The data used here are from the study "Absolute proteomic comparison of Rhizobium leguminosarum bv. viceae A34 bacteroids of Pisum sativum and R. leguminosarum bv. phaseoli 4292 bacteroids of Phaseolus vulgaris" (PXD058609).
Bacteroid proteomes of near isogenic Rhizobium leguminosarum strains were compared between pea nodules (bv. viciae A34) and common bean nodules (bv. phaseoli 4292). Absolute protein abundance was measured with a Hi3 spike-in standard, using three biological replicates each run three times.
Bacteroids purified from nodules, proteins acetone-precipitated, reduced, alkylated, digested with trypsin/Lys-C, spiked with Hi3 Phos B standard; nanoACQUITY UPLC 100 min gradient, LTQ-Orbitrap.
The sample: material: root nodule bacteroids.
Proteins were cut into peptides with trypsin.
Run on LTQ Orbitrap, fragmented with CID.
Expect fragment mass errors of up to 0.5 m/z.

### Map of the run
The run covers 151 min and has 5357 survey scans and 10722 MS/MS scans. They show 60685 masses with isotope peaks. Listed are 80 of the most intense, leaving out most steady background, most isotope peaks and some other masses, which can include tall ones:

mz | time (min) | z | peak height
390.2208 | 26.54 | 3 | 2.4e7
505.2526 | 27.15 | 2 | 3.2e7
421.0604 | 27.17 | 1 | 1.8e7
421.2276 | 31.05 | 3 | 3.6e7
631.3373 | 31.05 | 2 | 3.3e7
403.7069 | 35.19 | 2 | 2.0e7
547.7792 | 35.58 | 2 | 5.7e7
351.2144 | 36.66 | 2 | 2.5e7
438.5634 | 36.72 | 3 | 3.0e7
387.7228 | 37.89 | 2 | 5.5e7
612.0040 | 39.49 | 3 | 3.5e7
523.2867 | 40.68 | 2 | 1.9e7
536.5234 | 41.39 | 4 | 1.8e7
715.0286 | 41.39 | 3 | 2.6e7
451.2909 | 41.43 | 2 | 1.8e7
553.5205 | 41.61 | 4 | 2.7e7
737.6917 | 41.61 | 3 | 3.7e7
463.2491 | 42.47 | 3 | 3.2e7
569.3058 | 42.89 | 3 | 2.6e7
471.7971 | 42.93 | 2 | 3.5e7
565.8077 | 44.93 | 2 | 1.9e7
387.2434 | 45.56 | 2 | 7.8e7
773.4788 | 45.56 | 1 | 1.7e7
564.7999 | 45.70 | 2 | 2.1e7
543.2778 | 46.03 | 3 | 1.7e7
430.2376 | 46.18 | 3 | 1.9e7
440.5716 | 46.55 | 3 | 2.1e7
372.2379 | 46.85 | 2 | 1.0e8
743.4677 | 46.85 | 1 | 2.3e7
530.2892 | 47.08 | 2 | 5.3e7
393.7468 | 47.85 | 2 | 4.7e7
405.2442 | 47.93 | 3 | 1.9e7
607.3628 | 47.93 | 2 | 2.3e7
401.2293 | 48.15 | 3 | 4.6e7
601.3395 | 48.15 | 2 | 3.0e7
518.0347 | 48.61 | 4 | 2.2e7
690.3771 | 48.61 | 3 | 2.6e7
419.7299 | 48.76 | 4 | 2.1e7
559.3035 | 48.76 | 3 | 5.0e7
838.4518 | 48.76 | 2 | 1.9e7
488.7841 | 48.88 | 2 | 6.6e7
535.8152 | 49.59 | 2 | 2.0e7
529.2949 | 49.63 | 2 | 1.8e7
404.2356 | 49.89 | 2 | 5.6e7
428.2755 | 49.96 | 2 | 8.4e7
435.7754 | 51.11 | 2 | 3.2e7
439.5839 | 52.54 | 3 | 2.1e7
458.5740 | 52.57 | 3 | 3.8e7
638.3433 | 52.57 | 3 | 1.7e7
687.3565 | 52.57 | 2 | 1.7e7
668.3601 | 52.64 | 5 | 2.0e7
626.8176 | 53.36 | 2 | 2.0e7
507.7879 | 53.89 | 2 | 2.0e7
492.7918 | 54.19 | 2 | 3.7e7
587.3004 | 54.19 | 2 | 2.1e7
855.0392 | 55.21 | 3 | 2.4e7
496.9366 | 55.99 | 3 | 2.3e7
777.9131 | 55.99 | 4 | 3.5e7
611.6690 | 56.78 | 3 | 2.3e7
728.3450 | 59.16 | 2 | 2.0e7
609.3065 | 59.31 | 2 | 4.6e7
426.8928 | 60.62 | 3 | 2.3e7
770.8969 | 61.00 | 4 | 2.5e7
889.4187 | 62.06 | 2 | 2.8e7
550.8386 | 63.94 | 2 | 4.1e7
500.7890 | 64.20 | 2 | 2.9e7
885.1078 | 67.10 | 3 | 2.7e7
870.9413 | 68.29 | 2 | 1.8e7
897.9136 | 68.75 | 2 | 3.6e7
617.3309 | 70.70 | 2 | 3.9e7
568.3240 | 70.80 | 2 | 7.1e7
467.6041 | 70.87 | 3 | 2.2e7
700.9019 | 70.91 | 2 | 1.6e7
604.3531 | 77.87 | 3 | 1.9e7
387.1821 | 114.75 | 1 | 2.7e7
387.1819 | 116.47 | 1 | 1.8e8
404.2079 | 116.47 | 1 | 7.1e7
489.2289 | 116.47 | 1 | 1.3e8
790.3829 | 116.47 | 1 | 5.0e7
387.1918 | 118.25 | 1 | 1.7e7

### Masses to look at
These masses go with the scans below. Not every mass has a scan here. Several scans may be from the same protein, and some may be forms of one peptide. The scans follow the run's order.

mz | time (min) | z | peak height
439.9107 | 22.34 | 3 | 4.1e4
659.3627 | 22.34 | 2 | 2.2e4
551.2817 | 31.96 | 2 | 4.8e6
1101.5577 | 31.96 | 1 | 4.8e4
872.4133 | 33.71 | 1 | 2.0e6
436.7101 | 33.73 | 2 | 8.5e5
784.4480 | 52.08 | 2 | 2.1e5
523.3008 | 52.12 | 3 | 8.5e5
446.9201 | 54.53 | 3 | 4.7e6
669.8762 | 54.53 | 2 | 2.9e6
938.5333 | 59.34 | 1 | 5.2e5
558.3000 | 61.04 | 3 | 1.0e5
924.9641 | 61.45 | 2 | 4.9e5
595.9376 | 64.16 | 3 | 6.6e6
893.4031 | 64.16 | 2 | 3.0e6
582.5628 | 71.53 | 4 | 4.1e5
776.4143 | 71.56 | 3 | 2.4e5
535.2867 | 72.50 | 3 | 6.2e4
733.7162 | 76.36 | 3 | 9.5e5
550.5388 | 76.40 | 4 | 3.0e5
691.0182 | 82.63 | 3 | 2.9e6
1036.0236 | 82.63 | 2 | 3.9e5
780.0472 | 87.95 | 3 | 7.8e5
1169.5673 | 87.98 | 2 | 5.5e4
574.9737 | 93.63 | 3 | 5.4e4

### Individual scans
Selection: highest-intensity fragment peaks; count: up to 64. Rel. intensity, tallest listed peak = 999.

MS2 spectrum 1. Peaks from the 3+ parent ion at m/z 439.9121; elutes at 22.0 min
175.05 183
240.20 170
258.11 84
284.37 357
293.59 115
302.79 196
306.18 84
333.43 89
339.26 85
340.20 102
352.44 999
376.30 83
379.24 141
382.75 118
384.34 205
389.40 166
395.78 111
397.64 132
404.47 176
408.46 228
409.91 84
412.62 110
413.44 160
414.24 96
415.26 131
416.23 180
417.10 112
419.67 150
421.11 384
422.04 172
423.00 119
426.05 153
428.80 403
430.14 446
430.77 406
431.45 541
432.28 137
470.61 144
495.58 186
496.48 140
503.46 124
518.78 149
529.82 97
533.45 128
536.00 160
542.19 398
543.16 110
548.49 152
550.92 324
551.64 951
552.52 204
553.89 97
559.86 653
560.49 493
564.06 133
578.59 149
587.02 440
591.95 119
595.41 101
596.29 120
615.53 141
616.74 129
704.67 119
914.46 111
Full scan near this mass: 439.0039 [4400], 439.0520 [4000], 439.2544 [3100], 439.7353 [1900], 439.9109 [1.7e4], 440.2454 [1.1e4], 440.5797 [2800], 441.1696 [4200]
Top candidate: AKQTADVAERTK (prob. 99%)
From: Periplasmic dipeptide transport protein (dppA, A0A2Z4YMM8)
Fragment ions: y5++ = 302.79 | y6++ = 352.44 | y7++ = 409.91 | y4 = 533.45 | b10++ = 536.00 | y10++ = 559.86 | b9 = 914.46

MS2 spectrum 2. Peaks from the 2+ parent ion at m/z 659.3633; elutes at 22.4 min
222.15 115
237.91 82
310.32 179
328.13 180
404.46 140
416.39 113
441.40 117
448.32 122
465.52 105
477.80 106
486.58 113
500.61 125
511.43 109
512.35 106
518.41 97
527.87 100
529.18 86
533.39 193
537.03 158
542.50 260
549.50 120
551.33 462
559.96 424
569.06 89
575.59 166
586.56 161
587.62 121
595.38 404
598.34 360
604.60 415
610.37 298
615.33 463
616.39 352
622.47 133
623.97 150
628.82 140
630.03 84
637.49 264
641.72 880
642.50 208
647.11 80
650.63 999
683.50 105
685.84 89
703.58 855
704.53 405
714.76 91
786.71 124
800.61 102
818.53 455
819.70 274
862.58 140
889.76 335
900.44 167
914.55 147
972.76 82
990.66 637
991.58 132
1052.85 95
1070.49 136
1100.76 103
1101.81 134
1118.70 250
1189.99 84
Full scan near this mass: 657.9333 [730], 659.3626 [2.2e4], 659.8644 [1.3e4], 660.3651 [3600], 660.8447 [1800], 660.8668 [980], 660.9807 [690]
The same neutral mass as scan 1, in a different charge state and at about the same time. Shared peaks include that scan's b9, y4 and y10++.
Top candidate: AKQTADVAERTK (prob. 99%)
From: Periplasmic dipeptide transport protein (dppA, A0A2Z4YMM8)
Fragment ions: b3-H2O = 310.32 | b3 = 328.13 | y3 = 404.46 | b5 = 500.61 | y4 = 533.39 | y10++ = 559.96 | b11++ or y5-H2O = 586.56 | y5 = 604.60 | b6 = 615.33 | y11++ = 623.97 | parent-H2O++ = 650.63 | y6 = 703.58 | y6 M+1 = 704.53 | y7 = 818.53 | y7 M+1 = 819.70 | y8 = 889.76 | b9 = 914.55 | y9 = 990.66 | y9 M+1 = 991.58 | b10 = 1070.49 | y10 = 1118.70

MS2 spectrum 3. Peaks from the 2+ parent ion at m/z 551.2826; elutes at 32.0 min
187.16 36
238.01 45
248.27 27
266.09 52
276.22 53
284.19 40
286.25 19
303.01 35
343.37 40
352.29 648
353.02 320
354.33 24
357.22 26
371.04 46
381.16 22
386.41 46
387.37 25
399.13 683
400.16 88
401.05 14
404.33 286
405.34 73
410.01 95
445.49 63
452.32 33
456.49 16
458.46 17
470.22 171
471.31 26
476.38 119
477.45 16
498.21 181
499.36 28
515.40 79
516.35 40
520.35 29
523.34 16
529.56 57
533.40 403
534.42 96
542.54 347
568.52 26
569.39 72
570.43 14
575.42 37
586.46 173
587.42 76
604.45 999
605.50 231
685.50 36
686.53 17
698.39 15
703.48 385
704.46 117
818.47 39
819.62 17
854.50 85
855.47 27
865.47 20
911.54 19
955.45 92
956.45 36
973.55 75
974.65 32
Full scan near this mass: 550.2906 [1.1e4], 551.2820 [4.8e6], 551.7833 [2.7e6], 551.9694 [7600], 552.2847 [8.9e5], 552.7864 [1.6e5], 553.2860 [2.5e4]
Relative to scan 2, this peptide measures about 216.16 Da lighter. Recurring here: scan 2's y3, y4, y5, y6 and y7. Moved by the same mass: scan 2's b5 to 284.19 (b3 here), b6 to 399.13 (b4 here), b9 to 698.39 (b7 here), b10 to 854.50 (b8 here).
Top candidate: [Gln->pyro-Glu]-QTADVAERTK (prob. 99%)
From: Periplasmic dipeptide transport protein (dppA, A0A2Z4YMM8)
Fragment ions: y2 = 248.27 | b3-H2O = 266.09 | b3 = 284.19 | y6++ = 352.29 | b4-H2O = 381.16 | y3-H2O = 386.41 | b4 = 399.13 | b4 M+1 = 400.16 | y3 = 404.33 | y3 M+1 = 405.34 | y7++ = 410.01 | y8++ = 445.49 | b5 = 498.21 | b5 M+1 = 499.36 | y4-H2O = 515.40 | y4 = 533.40 | y4 M+1 = 534.42 | parent-H2O++ = 542.54 | b6 = 569.39 | b6 M+1 = 570.43 | y5-H2O = 586.46 | y5 = 604.45 | y5 M+1 = 605.50 | y6-H2O = 685.50 | b7 = 698.39 | y6 = 703.48 | y6 M+1 = 704.46 | y7 = 818.47 | y7 M+1 = 819.62 | b8 = 854.50 | b8 M+1 = 855.47 | b9 = 955.45 | b9 M+1 = 956.45 | y9-NH3 = 973.55 | y9-NH3 M+1 = 974.65

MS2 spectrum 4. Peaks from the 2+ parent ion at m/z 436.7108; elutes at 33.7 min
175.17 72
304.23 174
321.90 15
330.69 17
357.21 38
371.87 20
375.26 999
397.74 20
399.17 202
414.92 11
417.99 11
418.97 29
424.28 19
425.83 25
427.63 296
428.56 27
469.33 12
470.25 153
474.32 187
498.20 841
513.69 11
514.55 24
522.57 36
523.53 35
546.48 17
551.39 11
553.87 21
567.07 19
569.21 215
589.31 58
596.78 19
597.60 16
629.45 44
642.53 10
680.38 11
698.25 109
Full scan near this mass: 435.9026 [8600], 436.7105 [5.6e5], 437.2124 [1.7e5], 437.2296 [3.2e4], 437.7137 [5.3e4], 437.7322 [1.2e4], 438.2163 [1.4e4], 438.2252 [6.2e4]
Against scan 3, the neutral mass is about 229.14 Da lighter. Shared peaks include that scan's b4, b5, b6 and b7. Moved by the same mass: scan 3's y3 to 175.17 (y1 here), y4 to 304.23 (y2 here), y5 to 375.26 (y3 here), y6 to 474.32 (y4 here), y7 to 589.31 (y5 here).
Top candidate: [Gln->pyro-Glu]-QTADVAER (prob. 99%)
From: Periplasmic dipeptide transport protein (dppA, A0A2Z4YMM8)
Fragment ions: y1 = 175.17 | y2 = 304.23 | y3-H2O = 357.21 | y3 = 375.26 | b4 = 399.17 | parent-H2O++ = 427.63 | a5 = 470.25 | y4 = 474.32 | b5 = 498.20 | b6 = 569.21 | y5 = 589.31 | b7 = 698.25

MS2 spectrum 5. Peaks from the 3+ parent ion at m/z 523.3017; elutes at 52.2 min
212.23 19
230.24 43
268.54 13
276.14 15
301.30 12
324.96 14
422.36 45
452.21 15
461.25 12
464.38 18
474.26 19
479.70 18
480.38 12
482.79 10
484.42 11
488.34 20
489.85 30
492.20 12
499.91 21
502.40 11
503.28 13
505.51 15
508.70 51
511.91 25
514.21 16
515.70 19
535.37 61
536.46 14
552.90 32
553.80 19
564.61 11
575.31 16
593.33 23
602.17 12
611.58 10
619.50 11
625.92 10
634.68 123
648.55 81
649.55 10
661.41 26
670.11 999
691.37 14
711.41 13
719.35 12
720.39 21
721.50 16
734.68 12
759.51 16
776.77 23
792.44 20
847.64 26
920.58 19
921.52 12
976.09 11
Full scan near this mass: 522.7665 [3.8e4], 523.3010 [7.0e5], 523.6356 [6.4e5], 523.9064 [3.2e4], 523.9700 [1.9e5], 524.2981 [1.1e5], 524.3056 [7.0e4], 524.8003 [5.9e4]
Top candidate: TKAYEQAQLIFKK (prob. 99%)
From: Periplasmic dipeptide transport protein (dppA, A0A2Z4YMM8)
Fragment ions: b2 = 230.24 | y3 = 422.36 | y8++ = 488.34 | y12+++ = 489.85 | y4 = 535.37 | y4 M+1 = 536.46 | y9++ = 552.90 | b5 = 593.33 | y10++ = 634.68 | y5 = 648.55 | y5 M+1 = 649.55 | y11++ = 670.11 | y6 = 776.77 | b7 = 792.44 | y7 = 847.64

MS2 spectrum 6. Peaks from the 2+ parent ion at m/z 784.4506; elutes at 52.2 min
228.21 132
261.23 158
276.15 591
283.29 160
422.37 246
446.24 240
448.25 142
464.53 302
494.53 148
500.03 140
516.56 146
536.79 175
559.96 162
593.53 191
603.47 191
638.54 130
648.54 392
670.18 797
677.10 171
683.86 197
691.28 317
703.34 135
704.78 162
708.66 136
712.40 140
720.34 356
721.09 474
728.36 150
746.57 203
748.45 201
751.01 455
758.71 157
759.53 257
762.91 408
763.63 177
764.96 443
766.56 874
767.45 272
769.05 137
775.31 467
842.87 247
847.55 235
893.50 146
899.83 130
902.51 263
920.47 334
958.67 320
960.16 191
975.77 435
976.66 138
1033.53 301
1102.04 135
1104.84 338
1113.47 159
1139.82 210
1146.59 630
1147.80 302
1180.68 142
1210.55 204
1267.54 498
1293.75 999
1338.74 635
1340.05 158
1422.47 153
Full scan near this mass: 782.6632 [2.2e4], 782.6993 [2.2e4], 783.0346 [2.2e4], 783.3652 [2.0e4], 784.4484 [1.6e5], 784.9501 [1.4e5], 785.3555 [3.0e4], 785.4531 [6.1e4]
The same neutral mass as scan 5, in a different charge state and at about the same time. Shared peaks include that scan's b5, y3, y5, y7 and y11++.
Top candidate: TKAYEQAQLIFKK (prob. 99%)
From: Periplasmic dipeptide transport protein (dppA, A0A2Z4YMM8)
Fragment ions: b3-H2O = 283.29 | y3 = 422.37 | b4-H2O = 446.24 | b5 = 593.53 | y5 = 648.54 | y11++ = 670.18 | b6-H2O = 703.34 | y6-NH3 = 759.53 | parent-H2O++ = 775.31 | y7 = 847.55 | b8-H2O = 902.51 | b8 = 920.47 | y8 = 975.77 | y8 M+1 = 976.66 | b9 = 1033.53 | y9 = 1104.84 | b10 = 1146.59 | y10 = 1267.54 | b11 = 1293.75 | y11 = 1338.74

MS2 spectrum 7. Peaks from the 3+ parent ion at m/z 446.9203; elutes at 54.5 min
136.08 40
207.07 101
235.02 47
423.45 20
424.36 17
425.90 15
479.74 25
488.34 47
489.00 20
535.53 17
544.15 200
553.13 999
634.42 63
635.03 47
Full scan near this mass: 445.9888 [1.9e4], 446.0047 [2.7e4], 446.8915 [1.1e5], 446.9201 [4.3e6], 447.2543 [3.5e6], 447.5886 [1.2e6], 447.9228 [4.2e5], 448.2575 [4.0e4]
Relative to scan 5, this peptide measures about 229.14 Da lighter. The peaks in common include scan 5's y8++, y9++ and y10++.
Top candidate: AYEQAQLIFKK (prob. 99%)
From: Periplasmic dipeptide transport protein (dppA, A0A2Z4YMM8)
Fragment ions: imm(Y) = 136.08 | a2 = 207.07 | b2 = 235.02 | y10+++ = 423.45 | y8++ = 488.34 | y9-H2O++ = 544.15 | y9++ = 553.13 | y10++ = 634.42

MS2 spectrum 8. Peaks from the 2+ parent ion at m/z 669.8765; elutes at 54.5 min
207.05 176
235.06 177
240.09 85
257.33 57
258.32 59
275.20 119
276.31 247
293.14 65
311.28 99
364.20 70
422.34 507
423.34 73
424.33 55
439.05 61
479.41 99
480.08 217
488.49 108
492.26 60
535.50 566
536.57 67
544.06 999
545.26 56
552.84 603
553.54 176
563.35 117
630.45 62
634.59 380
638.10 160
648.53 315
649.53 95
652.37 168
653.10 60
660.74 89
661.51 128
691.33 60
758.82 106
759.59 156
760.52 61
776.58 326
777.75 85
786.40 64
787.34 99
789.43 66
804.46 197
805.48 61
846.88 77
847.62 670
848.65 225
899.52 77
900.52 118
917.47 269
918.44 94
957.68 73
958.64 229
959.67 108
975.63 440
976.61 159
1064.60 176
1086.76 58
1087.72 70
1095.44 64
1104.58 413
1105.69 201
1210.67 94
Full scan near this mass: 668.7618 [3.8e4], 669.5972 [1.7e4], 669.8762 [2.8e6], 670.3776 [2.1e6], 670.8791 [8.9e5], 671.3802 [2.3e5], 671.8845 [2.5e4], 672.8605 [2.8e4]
Same neutral mass as scan 7, at another charge and at about the same time. Recurring here: scan 7's b2, y8++, y9++ and y10++.
Top candidate: AYEQAQLIFKK (prob. 99%)
From: Periplasmic dipeptide transport protein (dppA, A0A2Z4YMM8)
Fragment ions: a2 = 207.05 | b2 = 235.06 | y2-H2O = 257.33 | y2-NH3 = 258.32 | y2 = 275.20 | b3 = 364.20 | y3 = 422.34 | y3 M+1 = 423.34 | y8++ = 488.49 | b4 = 492.26 | y4 = 535.50 | y4 M+1 = 536.57 | y9-H2O++ = 544.06 | y9++ = 552.84 | b5 = 563.35 | y5-H2O = 630.45 | y10++ = 634.59 | y5 = 648.53 | y5 M+1 = 649.53 | parent-H2O++ = 660.74 | b6 = 691.33 | y6-NH3 = 759.59 | y6-NH3 M+1 = 760.52 | y6 = 776.58 | y6 M+1 = 777.75 | b7-H2O = 786.40 | b7-NH3 = 787.34 | b7 = 804.46 | b7 M+1 = 805.48 | y7 = 847.62 | y7 M+1 = 848.65 | b8-H2O = 899.52 | b8-NH3 = 900.52 | b8 = 917.47 | b8 M+1 = 918.44 | y8-H2O = 957.68 | y8-NH3 = 958.64 | y8-NH3 M+1 = 959.67 | y8 = 975.63 | y8 M+1 = 976.61 | b9 = 1064.60 | y9-H2O = 1086.76 | y9-NH3 = 1087.72 | y9 = 1104.58 | y9 M+1 = 1105.69

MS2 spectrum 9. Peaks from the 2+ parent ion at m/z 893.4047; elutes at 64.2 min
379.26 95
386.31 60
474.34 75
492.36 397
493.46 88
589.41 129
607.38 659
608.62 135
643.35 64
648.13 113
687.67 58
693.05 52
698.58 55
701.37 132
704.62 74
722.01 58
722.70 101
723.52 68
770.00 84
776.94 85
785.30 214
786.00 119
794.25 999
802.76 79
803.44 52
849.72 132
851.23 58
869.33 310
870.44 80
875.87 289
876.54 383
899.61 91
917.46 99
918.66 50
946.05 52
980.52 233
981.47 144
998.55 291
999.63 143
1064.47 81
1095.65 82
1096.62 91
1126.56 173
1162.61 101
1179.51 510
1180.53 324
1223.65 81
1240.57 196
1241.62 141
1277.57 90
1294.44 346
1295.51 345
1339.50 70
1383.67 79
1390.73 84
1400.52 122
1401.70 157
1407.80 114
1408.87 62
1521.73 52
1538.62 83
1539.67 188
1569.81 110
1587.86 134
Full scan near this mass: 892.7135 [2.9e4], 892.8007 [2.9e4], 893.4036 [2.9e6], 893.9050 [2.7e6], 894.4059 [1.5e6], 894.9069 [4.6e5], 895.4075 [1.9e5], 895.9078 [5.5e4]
Top candidate: AQWC[Carbamidomethyl]NKEFDDLMTK (prob. 99%)
From: Periplasmic dipeptide transport protein (dppA, A0A2Z4YMM8)
Fragment ions: y3 = 379.26 | b3 = 386.31 | y4-H2O = 474.34 | y4 = 492.36 | y4 M+1 = 493.46 | y5-H2O = 589.41 | y5 = 607.38 | b5-NH3 = 643.35 | b12++ = 770.00 | y12++ = 794.25 | y7-H2O = 851.23 | y7 = 869.33 | y7 M+1 = 870.44 | b7 = 917.46 | y8-H2O = 980.52 | y8-H2O M+1 = 981.47 | y8 = 998.55 | y8 M+1 = 999.63 | b8 = 1064.47 | y9 = 1126.56 | b9-NH3 = 1162.61 | b9 = 1179.51 | b9 M+1 = 1180.53 | y10-NH3 = 1223.65 | y10 = 1240.57 | y10 M+1 = 1241.62 | b10-NH3 = 1277.57 | b10 = 1294.44 | b10 M+1 = 1295.51 | y11-NH3 = 1383.67 | b11-NH3 = 1390.73 | y11 = 1400.52 | b11 = 1407.80 | b11 M+1 = 1408.87 | b12-NH3 = 1521.73 | b12 = 1538.62

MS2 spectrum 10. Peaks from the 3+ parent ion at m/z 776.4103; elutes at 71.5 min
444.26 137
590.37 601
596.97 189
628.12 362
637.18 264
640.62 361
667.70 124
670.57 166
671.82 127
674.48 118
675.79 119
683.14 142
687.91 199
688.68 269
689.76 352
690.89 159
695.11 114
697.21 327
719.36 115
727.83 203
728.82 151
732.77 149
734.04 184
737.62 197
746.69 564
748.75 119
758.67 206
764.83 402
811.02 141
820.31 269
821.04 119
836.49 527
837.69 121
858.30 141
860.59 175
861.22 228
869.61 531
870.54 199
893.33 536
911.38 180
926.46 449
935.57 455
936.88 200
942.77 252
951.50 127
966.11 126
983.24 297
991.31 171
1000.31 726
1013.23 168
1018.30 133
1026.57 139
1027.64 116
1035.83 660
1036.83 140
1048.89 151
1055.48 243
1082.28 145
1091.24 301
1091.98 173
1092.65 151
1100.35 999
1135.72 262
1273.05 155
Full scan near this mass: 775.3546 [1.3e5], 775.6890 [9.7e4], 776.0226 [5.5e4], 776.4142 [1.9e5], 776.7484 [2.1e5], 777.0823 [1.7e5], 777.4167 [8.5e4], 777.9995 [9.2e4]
Top candidate: KEAPWNTLDHSLVFVPMSKK (prob. 90%)
From: Periplasmic dipeptide transport protein (dppA, A0A2Z4YMM8)
Fragment ions: y5 = 590.37 | b10++ = 596.97 | y11++ = 637.18 | b11++ = 640.62 | b12-H2O++ = 687.91 | b12++ = 697.21 | b13++ = 746.69 | b14-H2O++ = 811.02 | y7 = 836.49 | b15-H2O++ = 860.59 | b15++ = 869.61 | y8 = 935.57 | y16++ = 951.50 | y17++ = 1000.31 | y18++ = 1035.83 | b9 = 1055.48 | b19-H2O++ = 1082.28 | b19++ = 1091.24 | y19++ = 1100.35 | y10 = 1135.72

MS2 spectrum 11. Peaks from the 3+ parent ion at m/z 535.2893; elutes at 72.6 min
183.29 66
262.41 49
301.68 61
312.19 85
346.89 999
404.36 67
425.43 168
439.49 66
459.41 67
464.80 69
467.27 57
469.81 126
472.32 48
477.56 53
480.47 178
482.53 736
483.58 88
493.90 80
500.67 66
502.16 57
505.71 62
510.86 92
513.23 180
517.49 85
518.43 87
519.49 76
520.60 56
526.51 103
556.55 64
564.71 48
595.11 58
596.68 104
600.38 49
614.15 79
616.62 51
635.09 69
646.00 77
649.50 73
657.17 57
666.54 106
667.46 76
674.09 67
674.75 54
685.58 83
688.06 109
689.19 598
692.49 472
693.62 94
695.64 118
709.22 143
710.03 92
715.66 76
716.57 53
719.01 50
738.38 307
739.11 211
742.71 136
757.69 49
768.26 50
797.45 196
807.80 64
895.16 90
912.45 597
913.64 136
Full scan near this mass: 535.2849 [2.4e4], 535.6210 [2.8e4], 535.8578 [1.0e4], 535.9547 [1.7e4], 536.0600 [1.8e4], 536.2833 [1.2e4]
Top candidate: KVSGFFMDPLGIHR (prob. 99%)
From: Periplasmic dipeptide transport protein (dppA, A0A2Z4YMM8)
Fragment ions: y2 = 312.19 | y6++ = 346.89 | y7++ = 404.36 | y3 = 425.43 | y8++ = 469.81 | y4 = 482.53 | y4 M+1 = 483.58 | b6-NH3 = 649.50 | b6 = 666.54 | y12++ = 689.19 | y6 = 692.49 | y6 M+1 = 693.62 | b13++ = 715.66 | y13++ = 738.38 | b7 = 797.45 | b8 = 912.45 | b8 M+1 = 913.64

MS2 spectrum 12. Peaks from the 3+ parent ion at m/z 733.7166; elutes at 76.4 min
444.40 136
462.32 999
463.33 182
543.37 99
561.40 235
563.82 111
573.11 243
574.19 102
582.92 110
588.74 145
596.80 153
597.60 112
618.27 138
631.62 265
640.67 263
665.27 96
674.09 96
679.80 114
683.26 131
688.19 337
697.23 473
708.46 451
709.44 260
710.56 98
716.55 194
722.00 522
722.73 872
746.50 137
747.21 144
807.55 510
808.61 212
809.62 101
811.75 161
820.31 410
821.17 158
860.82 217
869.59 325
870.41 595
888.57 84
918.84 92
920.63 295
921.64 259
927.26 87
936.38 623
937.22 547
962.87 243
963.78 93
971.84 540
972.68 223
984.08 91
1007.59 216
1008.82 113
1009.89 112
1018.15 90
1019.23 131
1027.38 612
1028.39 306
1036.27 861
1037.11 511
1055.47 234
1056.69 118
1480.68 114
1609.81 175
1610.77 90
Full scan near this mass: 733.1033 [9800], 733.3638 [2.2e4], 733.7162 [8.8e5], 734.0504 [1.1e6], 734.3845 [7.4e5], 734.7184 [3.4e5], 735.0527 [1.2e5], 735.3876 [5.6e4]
Relative to scan 10, the neutral mass is about 128.08 Da lighter. The peaks in common include scan 10's b9, b10++, b11++, b12++, b13++ and b15++. Moved by the same mass, divided by the ion's charge: that scan's b19++ to 1027.38 (b18++ here), y5 to 462.32 (y4 here), y7 to 708.46 (y6 here), y8 to 807.55 (y7 here), y10 to 1007.59 (y9 here).
Top candidate: KEAPWNTLDHSLVFVPMSK (prob. 99%)
From: Periplasmic dipeptide transport protein (dppA, A0A2Z4YMM8)
Fragment ions: y4-H2O = 444.40 | y4 = 462.32 | y4 M+1 = 463.33 | y5-H2O = 543.37 | y5 = 561.40 | y10++ = 573.11 | b10++ = 596.80 | b11-H2O++ = 631.62 | b11++ = 640.67 | b12++ = 697.23 | y6 = 708.46 | b13++ = 746.50 | y7 = 807.55 | y7 M+1 = 808.61 | b14++ = 820.31 | b15++ = 869.59 | y8 = 920.63 | y16++ = 936.38 | y17++ = 971.84 | y9 = 1007.59 | b18-H2O++ = 1018.15 | b18++ = 1027.38 | y18++ = 1036.27 | b9 = 1055.47

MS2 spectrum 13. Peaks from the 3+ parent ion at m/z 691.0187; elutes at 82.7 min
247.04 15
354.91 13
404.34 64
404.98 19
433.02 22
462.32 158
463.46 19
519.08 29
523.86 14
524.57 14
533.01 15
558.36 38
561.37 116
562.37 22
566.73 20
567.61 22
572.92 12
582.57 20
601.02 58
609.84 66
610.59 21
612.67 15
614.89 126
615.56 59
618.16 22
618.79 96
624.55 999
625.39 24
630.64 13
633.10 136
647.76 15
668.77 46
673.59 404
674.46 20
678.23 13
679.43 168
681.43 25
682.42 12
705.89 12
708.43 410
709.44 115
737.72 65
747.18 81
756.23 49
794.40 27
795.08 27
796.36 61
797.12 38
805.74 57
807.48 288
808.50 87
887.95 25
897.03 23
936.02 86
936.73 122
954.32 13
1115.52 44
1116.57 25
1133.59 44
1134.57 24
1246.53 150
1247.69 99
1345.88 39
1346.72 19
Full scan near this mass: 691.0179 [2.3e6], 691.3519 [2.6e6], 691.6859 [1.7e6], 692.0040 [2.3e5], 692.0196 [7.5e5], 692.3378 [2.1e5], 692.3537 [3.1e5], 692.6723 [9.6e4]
Relative to scan 12, this peptide measures about 128.09 Da lighter. Recurring here: scan 12's y4, y5, y6, y7 and y16++. Moved by the same mass, divided by the ion's charge: scan 12's b12++ to 633.10 (b11++ here), b14++ to 756.23 (b13++ here), b15++ to 805.74 (b14++ here).
Top candidate: EAPWNTLDHSLVFVPMSK (prob. 99%)
From: Periplasmic dipeptide transport protein (dppA, A0A2Z4YMM8)
Fragment ions: y7++ = 404.34 | y4 = 462.32 | y4 M+1 = 463.46 | y5 = 561.37 | y5 M+1 = 562.37 | y16+++ = 624.55 | b11++ = 633.10 | b12-H2O++ = 673.59 | b6-H2O = 681.43 | b6-H2O M+1 = 682.42 | y6 = 708.43 | y6 M+1 = 709.44 | y13++ = 737.72 | b13-H2O++ = 747.18 | b13++ = 756.23 | b14++ = 805.74 | y7 = 807.48 | y7 M+1 = 808.50 | y16++ = 936.02 | b10-H2O = 1133.59 | b11-H2O = 1246.53 | b11-H2O M+1 = 1247.69

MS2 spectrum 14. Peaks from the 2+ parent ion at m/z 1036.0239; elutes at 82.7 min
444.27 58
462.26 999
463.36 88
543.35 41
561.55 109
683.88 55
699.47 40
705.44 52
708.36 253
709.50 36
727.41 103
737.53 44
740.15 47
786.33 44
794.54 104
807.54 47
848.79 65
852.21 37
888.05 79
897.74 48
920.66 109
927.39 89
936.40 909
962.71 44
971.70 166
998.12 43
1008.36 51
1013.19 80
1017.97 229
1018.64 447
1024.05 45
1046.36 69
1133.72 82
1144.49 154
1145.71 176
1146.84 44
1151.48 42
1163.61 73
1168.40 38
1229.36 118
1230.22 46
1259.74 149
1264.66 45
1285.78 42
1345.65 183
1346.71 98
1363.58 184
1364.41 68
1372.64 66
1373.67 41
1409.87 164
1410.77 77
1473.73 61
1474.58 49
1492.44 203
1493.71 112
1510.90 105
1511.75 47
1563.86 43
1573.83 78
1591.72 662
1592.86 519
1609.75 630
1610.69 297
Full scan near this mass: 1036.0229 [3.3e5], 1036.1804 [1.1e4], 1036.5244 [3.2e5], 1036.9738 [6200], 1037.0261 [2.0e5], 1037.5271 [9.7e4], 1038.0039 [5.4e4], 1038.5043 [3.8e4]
The same neutral mass as scan 13, at another charge and at about the same time. Shared peaks include scan 13's y4, y5, y6, y7, y13++ and y16++.
Top candidate: EAPWNTLDHSLVFVPMSK (prob. 99%)
From: Periplasmic dipeptide transport protein (dppA, A0A2Z4YMM8)
Fragment ions: y4-H2O = 444.27 | y4 = 462.26 | y4 M+1 = 463.36 | y5-H2O = 543.35 | y5 = 561.55 | b6 = 699.47 | y6 = 708.36 | y6 M+1 = 709.50 | y13++ = 737.53 | b7-H2O or y14++ = 794.54 | y7 = 807.54 | y8 = 920.66 | b8 = 927.39 | y16++ = 936.40 | y17++ = 971.70 | b9-H2O = 1046.36 | b10-H2O = 1133.72 | y10 = 1144.49 | b10 = 1151.48 | y11 = 1259.74 | b11 = 1264.66 | b12-H2O = 1345.65 | b12 = 1363.58 | b12 M+1 = 1364.41 | y12 = 1372.64 | y12 M+1 = 1373.67 | y13 = 1473.73 | y13 M+1 = 1474.58 | b13-NH3 = 1493.71 | b13 = 1510.90 | b13 M+1 = 1511.75 | b14-H2O = 1591.72 | b14-H2O M+1 = 1592.86 | b14 = 1609.75 | b14 M+1 = 1610.69

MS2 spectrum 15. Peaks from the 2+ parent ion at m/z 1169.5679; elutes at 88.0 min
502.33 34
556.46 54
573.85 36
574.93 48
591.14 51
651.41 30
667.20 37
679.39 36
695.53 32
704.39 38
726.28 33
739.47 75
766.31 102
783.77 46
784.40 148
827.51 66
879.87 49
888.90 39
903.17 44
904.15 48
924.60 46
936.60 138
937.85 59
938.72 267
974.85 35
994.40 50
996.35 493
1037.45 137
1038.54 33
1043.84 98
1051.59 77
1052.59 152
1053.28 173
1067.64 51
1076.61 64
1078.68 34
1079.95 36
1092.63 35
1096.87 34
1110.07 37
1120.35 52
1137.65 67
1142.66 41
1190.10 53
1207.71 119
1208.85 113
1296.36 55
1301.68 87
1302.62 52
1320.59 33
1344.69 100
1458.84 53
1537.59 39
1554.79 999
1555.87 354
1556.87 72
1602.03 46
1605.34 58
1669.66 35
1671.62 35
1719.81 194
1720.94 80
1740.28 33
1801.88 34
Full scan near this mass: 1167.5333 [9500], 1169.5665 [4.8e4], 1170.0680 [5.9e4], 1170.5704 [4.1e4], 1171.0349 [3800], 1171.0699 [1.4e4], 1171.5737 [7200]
Top candidate: VSGFFMDPLGIHRFDGVDISE (prob. 99%)
From: Periplasmic dipeptide transport protein (dppA, A0A2Z4YMM8)
Fragment ions: b7-H2O = 766.31 | b7 = 784.40 | b17++ = 938.72 | b9 = 994.40 | b18++ = 996.35 | y9 = 1037.45 | y9 M+1 = 1038.54 | b10 = 1051.59 | b19++ = 1052.59 | y19++ = 1076.61 | b12 = 1301.68 | b12 M+1 = 1302.62 | y12 = 1344.69 | y14 = 1554.79 | y14 M+1 = 1555.87 | b15 = 1719.81 | b15 M+1 = 1720.94

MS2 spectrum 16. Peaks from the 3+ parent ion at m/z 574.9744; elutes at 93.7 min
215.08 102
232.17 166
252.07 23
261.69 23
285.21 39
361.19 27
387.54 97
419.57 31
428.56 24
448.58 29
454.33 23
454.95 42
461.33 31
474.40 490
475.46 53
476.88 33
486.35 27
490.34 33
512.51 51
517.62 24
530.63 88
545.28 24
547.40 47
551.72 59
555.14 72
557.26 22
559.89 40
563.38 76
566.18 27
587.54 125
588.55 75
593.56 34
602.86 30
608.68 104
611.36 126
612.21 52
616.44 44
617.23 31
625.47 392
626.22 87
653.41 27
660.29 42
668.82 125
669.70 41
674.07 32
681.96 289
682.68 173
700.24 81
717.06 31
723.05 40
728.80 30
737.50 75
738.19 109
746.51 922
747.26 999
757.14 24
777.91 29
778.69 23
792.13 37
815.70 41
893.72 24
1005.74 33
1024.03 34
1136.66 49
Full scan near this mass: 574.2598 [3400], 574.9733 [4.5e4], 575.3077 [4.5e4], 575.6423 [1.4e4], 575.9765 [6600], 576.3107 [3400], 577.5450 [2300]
Top candidate: AC[Carbamidomethyl]EFRPFDLLSVLR (prob. 99%)
From: Phenylalanine-4-hydroxylase (A4A59_03820, A0A154IB34)
Fragment ions: b2-NH3 = 215.08 | b2 = 232.17 | b3 = 361.19 | y3 = 387.54 | y4 = 474.40 | y4 M+1 = 475.46 | b4-H2O = 490.34 | b8++ = 512.51 | y9++ = 530.63 | y5 = 587.54 | y10++ = 608.68 | b10++ = 625.47 | b11++ = 668.82 | y11++ = 681.96 | y12++ = 746.51 | y7 = 815.70 | b9 = 1136.66

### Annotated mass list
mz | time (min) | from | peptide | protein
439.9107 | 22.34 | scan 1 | AKQTADVAERTK | dppA
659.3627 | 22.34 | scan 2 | AKQTADVAERTK | dppA
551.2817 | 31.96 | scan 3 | [Gln->pyro-Glu]-QTADVAERTK | dppA
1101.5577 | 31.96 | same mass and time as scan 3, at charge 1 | [Gln->pyro-Glu]-QTADVAERTK | dppA
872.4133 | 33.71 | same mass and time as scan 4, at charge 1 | [Gln->pyro-Glu]-QTADVAER | dppA
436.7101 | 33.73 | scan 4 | [Gln->pyro-Glu]-QTADVAER | dppA
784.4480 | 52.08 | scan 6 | TKAYEQAQLIFKK | dppA
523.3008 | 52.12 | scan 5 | TKAYEQAQLIFKK | dppA
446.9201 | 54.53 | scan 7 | AYEQAQLIFKK | dppA
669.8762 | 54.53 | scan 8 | AYEQAQLIFKK | dppA
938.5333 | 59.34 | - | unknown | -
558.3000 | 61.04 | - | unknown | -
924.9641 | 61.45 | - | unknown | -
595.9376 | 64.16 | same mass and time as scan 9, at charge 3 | AQWC[Carbamidomethyl]NKEFDDLMTK | dppA
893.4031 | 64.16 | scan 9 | AQWC[Carbamidomethyl]NKEFDDLMTK | dppA
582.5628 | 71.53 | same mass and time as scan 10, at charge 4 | KEAPWNTLDHSLVFVPMSKK | dppA
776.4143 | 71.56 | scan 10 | KEAPWNTLDHSLVFVPMSKK | dppA
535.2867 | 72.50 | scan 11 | KVSGFFMDPLGIHR | dppA
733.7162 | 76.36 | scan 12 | KEAPWNTLDHSLVFVPMSK | dppA
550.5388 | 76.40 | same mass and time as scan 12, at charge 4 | KEAPWNTLDHSLVFVPMSK | dppA
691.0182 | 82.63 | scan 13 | EAPWNTLDHSLVFVPMSK | dppA
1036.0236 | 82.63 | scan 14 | EAPWNTLDHSLVFVPMSK | dppA
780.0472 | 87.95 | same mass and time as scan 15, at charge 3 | VSGFFMDPLGIHRFDGVDISE | dppA
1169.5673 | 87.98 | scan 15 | VSGFFMDPLGIHRFDGVDISE | dppA
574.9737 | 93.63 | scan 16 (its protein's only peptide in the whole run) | AC[Carbamidomethyl]EFRPFDLLSVLR | Phenylalanine-4-hydroxylase (A0A154IB34) (rests on one peptide)

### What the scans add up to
- Scans 1, 2, 3, 4, 5, 6, 7, 8, 9, 10, 11, 12, 13, 14 and 15: 11 peptides of Periplasmic dipeptide transport protein (dppA, A0A2Z4YMM8). These scans cover residues 455-531 of its 531 residues.